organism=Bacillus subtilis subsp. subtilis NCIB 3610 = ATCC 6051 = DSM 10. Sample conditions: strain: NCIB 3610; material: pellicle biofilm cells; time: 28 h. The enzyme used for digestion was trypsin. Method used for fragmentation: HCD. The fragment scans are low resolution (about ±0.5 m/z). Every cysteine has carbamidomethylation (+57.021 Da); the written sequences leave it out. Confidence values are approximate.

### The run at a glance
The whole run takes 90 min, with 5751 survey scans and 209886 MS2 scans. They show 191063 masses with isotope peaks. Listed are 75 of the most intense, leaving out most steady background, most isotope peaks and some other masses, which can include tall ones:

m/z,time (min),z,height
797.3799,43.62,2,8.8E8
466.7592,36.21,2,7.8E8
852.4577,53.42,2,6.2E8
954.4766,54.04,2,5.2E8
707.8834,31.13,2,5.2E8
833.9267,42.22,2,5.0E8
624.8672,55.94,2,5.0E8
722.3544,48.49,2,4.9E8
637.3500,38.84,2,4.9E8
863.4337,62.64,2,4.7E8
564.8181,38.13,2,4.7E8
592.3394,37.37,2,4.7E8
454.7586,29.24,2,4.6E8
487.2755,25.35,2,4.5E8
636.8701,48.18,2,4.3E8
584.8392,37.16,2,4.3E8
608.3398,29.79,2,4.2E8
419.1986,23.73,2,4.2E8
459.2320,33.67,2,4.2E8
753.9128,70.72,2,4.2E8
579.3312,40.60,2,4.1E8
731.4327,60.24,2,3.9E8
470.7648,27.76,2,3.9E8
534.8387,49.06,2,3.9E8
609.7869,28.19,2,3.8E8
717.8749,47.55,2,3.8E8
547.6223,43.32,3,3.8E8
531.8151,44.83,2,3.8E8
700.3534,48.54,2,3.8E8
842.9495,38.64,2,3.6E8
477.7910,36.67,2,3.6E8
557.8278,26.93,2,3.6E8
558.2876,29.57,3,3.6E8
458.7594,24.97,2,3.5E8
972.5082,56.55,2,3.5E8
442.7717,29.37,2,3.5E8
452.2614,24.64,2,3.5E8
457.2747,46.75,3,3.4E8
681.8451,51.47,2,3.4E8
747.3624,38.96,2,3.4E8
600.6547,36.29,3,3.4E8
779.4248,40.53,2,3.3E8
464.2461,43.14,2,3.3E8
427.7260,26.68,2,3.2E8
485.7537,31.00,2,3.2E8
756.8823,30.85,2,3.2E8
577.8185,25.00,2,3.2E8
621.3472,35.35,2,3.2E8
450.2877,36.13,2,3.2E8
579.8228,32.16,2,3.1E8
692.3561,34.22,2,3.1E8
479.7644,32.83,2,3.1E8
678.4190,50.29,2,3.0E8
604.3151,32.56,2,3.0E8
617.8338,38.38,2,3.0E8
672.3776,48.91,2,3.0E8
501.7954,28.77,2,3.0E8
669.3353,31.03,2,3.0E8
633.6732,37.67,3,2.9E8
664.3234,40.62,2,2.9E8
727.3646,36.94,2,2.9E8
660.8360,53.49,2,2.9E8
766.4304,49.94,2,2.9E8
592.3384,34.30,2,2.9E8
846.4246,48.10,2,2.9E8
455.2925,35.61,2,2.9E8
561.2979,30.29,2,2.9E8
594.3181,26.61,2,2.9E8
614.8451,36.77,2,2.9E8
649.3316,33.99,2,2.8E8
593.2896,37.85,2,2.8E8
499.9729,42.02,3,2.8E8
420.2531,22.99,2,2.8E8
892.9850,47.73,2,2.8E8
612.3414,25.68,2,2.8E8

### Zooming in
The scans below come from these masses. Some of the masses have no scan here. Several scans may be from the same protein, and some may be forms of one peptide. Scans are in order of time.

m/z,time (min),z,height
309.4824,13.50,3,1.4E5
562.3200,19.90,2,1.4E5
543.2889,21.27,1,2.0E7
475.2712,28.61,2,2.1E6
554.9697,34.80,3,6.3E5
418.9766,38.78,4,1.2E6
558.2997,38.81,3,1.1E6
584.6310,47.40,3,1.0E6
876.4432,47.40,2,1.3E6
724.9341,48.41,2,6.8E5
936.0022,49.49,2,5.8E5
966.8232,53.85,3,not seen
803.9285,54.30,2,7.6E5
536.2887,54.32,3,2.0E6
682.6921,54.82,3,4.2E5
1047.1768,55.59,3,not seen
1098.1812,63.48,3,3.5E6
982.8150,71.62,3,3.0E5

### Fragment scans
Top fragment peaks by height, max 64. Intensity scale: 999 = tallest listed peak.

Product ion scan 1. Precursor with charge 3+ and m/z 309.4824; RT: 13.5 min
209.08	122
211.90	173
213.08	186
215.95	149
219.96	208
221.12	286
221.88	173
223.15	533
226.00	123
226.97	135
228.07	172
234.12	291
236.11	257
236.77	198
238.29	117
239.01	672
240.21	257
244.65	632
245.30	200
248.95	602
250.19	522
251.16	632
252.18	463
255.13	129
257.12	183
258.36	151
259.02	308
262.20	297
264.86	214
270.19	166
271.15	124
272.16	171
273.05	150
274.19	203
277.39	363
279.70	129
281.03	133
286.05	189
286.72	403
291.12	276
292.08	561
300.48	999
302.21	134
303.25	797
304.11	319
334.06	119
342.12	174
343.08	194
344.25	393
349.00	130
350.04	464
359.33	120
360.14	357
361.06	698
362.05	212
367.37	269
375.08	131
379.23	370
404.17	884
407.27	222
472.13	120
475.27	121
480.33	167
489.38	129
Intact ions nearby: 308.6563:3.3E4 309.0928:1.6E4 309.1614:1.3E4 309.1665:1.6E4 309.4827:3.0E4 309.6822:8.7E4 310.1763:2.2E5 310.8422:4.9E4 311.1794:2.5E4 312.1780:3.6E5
First choice: not identified

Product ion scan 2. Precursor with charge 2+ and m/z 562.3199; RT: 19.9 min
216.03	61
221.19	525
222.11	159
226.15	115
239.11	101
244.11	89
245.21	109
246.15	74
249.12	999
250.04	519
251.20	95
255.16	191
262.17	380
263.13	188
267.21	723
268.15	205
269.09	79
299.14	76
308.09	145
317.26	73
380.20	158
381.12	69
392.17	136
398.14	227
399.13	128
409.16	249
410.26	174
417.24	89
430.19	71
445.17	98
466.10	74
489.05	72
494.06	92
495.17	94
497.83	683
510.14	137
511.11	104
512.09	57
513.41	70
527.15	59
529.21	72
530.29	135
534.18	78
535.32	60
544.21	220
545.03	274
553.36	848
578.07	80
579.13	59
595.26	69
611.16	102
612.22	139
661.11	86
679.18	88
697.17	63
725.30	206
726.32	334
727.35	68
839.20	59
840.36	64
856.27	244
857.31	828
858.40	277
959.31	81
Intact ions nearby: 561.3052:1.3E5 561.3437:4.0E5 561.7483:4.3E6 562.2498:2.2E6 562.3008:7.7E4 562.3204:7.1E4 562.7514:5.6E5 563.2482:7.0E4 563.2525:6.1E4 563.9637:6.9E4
First choice: unknown

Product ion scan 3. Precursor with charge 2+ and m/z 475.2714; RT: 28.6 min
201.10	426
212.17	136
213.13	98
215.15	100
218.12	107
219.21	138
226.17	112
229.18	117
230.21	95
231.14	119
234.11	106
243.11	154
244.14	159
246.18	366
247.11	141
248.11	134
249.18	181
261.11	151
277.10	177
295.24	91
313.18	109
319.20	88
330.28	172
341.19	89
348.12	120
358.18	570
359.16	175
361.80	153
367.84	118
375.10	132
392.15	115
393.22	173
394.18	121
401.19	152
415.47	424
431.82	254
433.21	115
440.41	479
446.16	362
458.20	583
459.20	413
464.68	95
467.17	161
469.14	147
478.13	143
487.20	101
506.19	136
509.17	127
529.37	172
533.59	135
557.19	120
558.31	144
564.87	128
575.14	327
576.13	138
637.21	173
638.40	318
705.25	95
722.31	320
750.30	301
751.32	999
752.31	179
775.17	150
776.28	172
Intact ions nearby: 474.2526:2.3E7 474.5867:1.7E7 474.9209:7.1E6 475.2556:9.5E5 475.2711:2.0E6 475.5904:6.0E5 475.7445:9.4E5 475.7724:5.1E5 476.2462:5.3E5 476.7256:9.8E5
First choice: unassigned

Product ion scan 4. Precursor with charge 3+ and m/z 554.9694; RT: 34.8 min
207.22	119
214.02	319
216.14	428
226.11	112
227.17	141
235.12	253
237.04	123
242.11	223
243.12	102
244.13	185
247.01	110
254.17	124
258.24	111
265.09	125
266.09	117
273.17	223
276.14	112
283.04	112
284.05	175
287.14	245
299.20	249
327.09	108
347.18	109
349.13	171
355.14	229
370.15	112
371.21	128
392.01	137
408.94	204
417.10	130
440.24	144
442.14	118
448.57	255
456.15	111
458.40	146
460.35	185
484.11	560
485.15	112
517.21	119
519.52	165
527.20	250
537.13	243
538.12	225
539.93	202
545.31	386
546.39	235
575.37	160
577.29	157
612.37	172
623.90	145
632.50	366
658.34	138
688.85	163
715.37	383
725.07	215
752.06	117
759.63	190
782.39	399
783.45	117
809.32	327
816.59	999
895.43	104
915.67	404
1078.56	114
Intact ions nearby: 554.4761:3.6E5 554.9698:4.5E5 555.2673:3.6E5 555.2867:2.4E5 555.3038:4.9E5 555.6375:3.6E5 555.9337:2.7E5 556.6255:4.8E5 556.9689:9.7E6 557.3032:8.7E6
First choice: TNALNAYVTGIGANKR
Certainty: almost certain
Source protein: Uncharacterized metalloprotease YhfN (yhfN, P40769)
Fragment annotation: 816.59 -> y8, 216.14 -> b2, 915.67 -> y9, 545.31 -> y5, 715.37 -> y7, 632.50 -> y12++, 287.14 -> b3, 273.17 -> y5++ or y8+++, 408.94 -> y8++, 539.93 -> y10++, 688.85 -> y13++, 575.37 -> y11++, 458.40 -> y9++, 658.34 -> y6, 1078.56 -> y10

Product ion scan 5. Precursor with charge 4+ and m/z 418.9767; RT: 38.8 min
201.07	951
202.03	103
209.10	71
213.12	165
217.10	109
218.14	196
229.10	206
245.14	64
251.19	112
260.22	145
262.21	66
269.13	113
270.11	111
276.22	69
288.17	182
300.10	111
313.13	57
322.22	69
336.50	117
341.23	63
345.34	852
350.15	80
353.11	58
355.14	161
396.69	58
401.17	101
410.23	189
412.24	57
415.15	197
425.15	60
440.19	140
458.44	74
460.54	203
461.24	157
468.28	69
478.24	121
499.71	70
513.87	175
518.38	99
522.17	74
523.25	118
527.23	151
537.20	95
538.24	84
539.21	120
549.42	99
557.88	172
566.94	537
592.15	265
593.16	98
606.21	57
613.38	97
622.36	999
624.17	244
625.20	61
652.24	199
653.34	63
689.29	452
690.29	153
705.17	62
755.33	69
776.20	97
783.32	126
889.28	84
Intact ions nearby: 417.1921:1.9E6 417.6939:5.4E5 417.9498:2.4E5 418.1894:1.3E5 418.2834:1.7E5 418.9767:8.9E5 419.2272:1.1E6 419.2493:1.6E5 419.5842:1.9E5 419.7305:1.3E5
First choice: AIDIQPDHMLALHAK
Certainty: almost certain
Source protein: TPR repeat-containing protein YrrB (yrrB, O34452)
Fragment annotation: 201.07 -> y2-NH3, 566.94 -> y10++, 460.54 -> y8++, 652.24 -> y6, 218.14 -> y2, 355.14 -> y3, 783.32 -> y7, 539.21 -> y5, 523.25 -> b5-H2O, 300.10 -> b3, 518.38 -> y9++, 522.17 -> y5-NH3, 468.28 -> y4, 653.34 -> y6 M+1

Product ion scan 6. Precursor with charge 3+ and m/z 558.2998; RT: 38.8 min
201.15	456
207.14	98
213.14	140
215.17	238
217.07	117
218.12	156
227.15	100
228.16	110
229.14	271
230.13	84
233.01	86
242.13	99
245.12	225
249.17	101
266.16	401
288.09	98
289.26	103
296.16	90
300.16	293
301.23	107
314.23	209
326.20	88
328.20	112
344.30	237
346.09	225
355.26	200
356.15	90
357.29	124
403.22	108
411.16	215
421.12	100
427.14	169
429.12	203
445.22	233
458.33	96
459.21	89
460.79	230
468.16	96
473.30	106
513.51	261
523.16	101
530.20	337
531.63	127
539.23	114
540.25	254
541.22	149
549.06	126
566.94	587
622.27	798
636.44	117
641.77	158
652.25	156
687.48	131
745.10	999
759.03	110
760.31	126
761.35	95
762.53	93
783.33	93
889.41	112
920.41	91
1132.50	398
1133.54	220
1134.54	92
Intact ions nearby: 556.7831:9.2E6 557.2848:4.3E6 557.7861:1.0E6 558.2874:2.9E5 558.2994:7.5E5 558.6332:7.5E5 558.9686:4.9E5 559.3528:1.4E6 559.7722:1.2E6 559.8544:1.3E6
Same neutral mass as scan 5, in a different charge state and at about the same time. Shared peaks include that scan's y2, y3, y4, y5, y6, y7, y8++ and y10++.
First choice: AIDIQPDHMLALHAK
Certainty: almost certain
Source protein: TPR repeat-containing protein YrrB (yrrB, O34452)
Fragment annotation: 745.10 -> y13++, 566.94 -> y10++, 201.15 -> y2-NH3, 1132.50 -> y10, 300.16 -> b3, 460.79 -> y8++, 346.09 -> y9+++, 1133.54 -> y10 M+1, 355.26 -> y3, 652.25 -> y6, 218.12 -> y2, 687.48 -> y12++, 539.23 -> y5, 523.16 -> b5-H2O, 421.12 -> y11+++, 468.16 -> y4, 783.33 -> y7, 920.41 -> y8

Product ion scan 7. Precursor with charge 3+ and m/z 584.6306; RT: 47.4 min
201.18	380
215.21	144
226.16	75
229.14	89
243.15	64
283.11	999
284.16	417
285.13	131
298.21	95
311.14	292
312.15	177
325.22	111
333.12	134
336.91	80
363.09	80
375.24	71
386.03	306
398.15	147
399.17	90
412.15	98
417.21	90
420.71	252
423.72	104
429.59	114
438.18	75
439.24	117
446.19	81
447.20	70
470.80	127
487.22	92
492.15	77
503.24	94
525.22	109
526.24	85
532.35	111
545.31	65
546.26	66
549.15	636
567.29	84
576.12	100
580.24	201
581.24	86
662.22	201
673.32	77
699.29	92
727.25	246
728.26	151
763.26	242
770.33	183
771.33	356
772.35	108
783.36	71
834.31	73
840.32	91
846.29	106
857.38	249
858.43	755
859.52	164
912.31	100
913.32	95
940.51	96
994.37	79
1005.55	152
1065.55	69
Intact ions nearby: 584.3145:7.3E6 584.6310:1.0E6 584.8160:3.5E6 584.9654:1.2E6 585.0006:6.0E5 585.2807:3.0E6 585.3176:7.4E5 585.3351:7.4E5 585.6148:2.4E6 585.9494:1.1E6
First choice: FHLAEGQELFYLER
Certainty: almost certain
Source protein: Uncharacterized HTH-type transcriptional regulator YmfC (ymfC, O31761)
Fragment annotation: 549.15 -> y8++, 420.71 -> y6++, 727.25 -> y5, 580.24 -> y4, 728.26 -> y5 M+1, 398.15 -> b3, 912.31 -> b8, 840.32 -> y6, 417.21 -> y3, 581.24 -> y4 M+1, 783.36 -> b7

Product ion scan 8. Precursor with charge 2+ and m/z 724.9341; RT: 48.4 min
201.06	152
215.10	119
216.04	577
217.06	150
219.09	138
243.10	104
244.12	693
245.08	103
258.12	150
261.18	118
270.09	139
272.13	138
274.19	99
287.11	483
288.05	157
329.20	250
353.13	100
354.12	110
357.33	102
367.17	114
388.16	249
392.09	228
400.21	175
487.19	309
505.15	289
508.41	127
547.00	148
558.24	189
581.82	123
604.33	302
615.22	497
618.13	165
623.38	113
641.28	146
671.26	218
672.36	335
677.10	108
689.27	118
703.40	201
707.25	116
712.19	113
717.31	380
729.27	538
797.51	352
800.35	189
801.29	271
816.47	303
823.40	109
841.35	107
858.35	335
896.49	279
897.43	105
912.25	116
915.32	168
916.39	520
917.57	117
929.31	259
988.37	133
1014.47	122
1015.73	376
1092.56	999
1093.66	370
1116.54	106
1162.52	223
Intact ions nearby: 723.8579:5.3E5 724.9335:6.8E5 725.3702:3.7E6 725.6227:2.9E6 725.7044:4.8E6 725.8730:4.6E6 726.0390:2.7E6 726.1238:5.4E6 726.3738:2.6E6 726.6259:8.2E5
First choice: SVGIPVVGVIQPGAR
Certainty: highly likely
Source protein: Glutamate racemase (murI, A0A0C3LUL5)
Fragment annotation: 1092.56 -> y11, 244.12 -> b3, 216.04 -> a3, 1093.66 -> y11 M+1, 797.51 -> y8, 896.49 -> y9, 329.20 -> a4, 400.21 -> y4, 547.00 -> y11++, 641.28 -> y6, 623.38 -> y6-H2O, 897.43 -> y9 M+1, 357.33 -> b4

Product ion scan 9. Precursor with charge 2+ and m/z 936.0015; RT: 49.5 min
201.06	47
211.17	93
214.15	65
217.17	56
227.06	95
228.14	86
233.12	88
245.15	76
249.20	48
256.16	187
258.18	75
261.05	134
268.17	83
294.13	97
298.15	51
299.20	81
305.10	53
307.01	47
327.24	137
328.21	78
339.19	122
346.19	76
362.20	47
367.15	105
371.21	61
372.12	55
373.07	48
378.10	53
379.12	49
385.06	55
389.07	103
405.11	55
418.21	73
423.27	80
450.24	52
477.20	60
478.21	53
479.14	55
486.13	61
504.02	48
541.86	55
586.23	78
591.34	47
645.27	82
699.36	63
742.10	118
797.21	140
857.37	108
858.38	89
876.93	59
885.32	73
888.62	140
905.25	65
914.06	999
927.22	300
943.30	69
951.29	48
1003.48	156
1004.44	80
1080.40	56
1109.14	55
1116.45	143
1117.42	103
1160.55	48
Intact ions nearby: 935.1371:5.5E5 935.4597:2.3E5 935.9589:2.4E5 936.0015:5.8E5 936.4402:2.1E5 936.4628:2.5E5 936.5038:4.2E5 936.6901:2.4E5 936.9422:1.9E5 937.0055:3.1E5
First choice: MEQPIGVIDSGVGGLTVAK
Certainty: highly likely
Source protein: Glutamate racemase (murI, A0A0C3LUL5)
Fragment annotation: 927.22 -> parent-H2O++, 1003.48 -> y11, 1116.45 -> y12, 888.62 -> y10, 261.05 -> b2, 742.10 -> y16++, 389.07 -> b3, 1117.42 -> y12 M+1, 233.12 -> a2, 645.27 -> y7, 299.20 -> y3-H2O, 1004.44 -> y11 M+1, 418.21 -> y4, 371.21 -> b3-H2O, 486.13 -> b4, 201.06 -> y2-NH3

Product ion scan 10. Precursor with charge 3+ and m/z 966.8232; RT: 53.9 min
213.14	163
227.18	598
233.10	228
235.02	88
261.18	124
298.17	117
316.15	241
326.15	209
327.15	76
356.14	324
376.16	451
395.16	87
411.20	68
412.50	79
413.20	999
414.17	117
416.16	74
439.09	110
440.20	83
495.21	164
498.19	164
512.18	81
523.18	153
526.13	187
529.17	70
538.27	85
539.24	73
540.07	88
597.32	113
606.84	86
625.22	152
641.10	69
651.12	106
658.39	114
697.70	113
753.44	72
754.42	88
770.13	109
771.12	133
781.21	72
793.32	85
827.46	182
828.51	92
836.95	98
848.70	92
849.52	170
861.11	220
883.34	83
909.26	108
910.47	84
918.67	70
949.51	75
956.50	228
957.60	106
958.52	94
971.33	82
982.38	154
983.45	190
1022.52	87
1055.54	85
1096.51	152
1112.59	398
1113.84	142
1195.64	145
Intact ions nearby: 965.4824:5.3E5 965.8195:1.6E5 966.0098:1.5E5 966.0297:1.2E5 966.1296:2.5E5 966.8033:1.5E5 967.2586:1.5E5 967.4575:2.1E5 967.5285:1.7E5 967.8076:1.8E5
First choice: unassigned

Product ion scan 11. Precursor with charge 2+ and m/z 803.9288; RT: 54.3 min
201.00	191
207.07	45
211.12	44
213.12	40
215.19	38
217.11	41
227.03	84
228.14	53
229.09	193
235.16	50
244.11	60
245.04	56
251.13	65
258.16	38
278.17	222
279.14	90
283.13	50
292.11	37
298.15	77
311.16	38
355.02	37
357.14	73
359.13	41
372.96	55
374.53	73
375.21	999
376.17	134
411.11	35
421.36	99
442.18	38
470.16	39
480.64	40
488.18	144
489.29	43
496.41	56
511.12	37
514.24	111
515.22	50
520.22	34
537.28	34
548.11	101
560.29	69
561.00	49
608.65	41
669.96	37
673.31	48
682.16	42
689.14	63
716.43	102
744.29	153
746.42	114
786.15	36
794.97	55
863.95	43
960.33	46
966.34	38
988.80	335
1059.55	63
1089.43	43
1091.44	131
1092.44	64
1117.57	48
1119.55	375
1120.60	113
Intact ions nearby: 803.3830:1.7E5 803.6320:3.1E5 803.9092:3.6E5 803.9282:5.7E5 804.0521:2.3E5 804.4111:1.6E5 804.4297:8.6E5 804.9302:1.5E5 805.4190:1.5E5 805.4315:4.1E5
First choice: DYLRPVPFMLPMK
Certainty: almost certain
Source protein: ATP synthase subunit a (atpB, P37813)
Fragment annotation: 375.21 -> y3, 1119.55 -> b9, 988.80 -> b8, 278.17 -> y2, 744.29 -> b6, 488.18 -> y4, 376.17 -> y3 M+1, 746.42 -> y12++, 1120.60 -> b9 M+1, 716.43 -> a6, 548.11 -> b4, 421.36 -> b7++, 357.14 -> y3-H2O, 251.13 -> a2, 1059.55 -> y9, 489.29 -> y4 M+1, 520.22 -> a4

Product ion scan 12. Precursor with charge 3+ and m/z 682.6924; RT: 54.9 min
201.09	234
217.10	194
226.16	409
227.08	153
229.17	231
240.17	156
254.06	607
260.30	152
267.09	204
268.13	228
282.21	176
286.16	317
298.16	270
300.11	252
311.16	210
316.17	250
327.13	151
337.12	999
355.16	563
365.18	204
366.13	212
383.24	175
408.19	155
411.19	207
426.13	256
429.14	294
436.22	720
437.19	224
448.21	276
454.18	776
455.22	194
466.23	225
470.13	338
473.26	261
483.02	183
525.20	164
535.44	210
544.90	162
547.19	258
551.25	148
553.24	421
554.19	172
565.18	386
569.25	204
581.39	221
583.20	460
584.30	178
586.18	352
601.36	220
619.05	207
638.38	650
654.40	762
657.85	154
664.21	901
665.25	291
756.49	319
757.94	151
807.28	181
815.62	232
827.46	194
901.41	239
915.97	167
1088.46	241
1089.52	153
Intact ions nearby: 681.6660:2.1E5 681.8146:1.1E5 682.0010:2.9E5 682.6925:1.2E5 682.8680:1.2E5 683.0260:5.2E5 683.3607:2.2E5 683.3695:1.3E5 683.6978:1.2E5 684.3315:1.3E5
First choice: DTSIDSLILGCTHYPILK
Certainty: almost certain
Source protein: Glutamate racemase (murI, A0A0C3LUL5)
Fragment annotation: 436.22 -> y7++, 355.16 -> y3-H2O, 470.13 -> y4, 286.16 -> b3-H2O, 1088.46 -> y9, 815.62 -> y14++, 601.36 -> y10++ or b6-H2O, 827.46 -> b8-H2O, 217.10 -> b2, 915.97 -> y16++, 544.90 -> y9++, 657.85 -> y11++, 1089.52 -> y9 M+1, 260.30 -> y2, 757.94 -> y13++

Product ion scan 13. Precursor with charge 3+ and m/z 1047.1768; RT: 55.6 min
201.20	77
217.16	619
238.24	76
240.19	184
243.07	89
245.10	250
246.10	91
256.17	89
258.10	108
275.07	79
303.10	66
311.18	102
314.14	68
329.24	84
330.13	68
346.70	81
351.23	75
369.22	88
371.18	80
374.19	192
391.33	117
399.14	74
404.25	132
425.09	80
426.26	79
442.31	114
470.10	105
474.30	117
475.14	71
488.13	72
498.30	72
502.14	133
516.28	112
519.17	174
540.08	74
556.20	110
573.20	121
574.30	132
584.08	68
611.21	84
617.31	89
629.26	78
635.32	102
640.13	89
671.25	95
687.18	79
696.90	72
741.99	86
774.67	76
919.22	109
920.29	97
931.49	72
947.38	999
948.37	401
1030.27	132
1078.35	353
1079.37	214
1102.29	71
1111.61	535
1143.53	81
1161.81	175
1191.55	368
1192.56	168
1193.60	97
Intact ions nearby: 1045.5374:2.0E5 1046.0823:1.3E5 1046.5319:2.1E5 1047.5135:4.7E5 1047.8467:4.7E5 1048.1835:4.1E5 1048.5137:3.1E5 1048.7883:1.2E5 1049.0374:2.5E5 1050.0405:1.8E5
First choice: MIEQANMTPGTIFLSSQVLMPSEDDTKR
Certainty: highly likely
Source protein: Uncharacterized HTH-type transcriptional regulator YmfC (ymfC, O31761)
Fragment annotation: 947.38 -> y8, 217.16 -> a2, 948.37 -> y8 M+1, 1191.55 -> y10, 1078.35 -> y9, 245.10 -> b2, 1079.37 -> y9 M+1, 374.19 -> b3, 1161.81 -> y21++, 519.17 -> y4, 1192.56 -> y10 M+1, 502.14 -> b4, 404.25 -> y3, 573.20 -> b5, 474.30 -> y8++ or a4, 556.20 -> b5-NH3, 919.22 -> b8, 617.31 -> y5-NH3, 687.18 -> b6, 303.10 -> y2

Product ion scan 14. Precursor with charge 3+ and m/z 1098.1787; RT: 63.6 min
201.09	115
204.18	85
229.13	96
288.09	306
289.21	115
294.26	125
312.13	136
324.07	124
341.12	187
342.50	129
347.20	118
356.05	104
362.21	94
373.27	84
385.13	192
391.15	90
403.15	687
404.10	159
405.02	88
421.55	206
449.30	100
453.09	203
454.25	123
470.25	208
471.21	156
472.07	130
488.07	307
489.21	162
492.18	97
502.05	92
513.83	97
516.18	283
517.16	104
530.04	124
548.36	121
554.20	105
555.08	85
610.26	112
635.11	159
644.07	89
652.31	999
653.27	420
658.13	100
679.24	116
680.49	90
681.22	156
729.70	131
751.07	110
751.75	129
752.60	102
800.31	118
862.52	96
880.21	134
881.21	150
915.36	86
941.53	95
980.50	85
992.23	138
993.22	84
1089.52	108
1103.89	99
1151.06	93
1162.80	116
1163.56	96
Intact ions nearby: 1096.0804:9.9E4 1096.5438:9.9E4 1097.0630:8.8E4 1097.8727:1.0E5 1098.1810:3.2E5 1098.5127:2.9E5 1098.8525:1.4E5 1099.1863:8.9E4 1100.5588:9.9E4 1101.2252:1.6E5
First choice: none found

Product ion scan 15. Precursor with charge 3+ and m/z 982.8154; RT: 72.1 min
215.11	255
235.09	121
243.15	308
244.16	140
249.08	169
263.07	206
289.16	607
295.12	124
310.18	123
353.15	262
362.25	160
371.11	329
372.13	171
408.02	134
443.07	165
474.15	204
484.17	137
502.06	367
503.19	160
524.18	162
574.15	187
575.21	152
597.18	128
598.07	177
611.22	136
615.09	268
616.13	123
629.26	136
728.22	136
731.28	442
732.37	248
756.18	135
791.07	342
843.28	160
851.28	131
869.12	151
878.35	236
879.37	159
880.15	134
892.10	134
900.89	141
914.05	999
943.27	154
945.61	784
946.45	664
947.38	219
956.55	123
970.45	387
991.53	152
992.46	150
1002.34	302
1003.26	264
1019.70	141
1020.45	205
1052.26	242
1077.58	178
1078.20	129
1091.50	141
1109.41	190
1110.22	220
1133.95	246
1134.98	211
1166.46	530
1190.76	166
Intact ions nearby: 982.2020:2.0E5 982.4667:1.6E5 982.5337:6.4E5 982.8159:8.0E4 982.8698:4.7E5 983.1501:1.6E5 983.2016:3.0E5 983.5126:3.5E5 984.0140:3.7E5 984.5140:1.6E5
First choice: no confident match

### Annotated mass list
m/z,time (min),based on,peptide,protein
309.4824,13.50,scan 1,unknown,-
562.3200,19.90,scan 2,unknown,-
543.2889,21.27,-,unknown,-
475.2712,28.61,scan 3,unknown,-
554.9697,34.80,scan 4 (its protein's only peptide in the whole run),TNALNAYVTGIGANKR,yhfN (rests on one peptide)
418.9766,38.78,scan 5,AIDIQPDHMLALHAK,yrrB
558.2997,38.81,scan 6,AIDIQPDHMLALHAK,yrrB
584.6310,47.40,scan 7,FHLAEGQELFYLER,ymfC
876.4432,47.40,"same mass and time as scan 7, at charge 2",FHLAEGQELFYLER,ymfC
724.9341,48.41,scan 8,SVGIPVVGVIQPGAR,murI
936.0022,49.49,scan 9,MEQPIGVIDSGVGGLTVAK,murI
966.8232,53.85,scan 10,unknown,-
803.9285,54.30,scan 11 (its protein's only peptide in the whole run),DYLRPVPFMLPMK,atpB (rests on one peptide)
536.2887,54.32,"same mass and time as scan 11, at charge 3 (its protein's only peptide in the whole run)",DYLRPVPFMLPMK,atpB (rests on one peptide)
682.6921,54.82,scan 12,DTSIDSLILGCTHYPILK,murI
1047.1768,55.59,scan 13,MIEQANMTPGTIFLSSQVLMPSEDDTKR,ymfC
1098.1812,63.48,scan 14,unknown,-
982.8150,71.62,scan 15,unknown,-

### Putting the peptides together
- Scans 7 and 13: 2 peptides of Uncharacterized HTH-type transcriptional regulator YmfC (ymfC, O31761). These scans cover residues 92-133 of its 241 residues.
- Scans 8, 9 and 12: 3 peptides of Glutamate racemase (murI, A0A0C3LUL5). These scans cover residues 1-19, 87-101 and 174-191 of its 271 residues.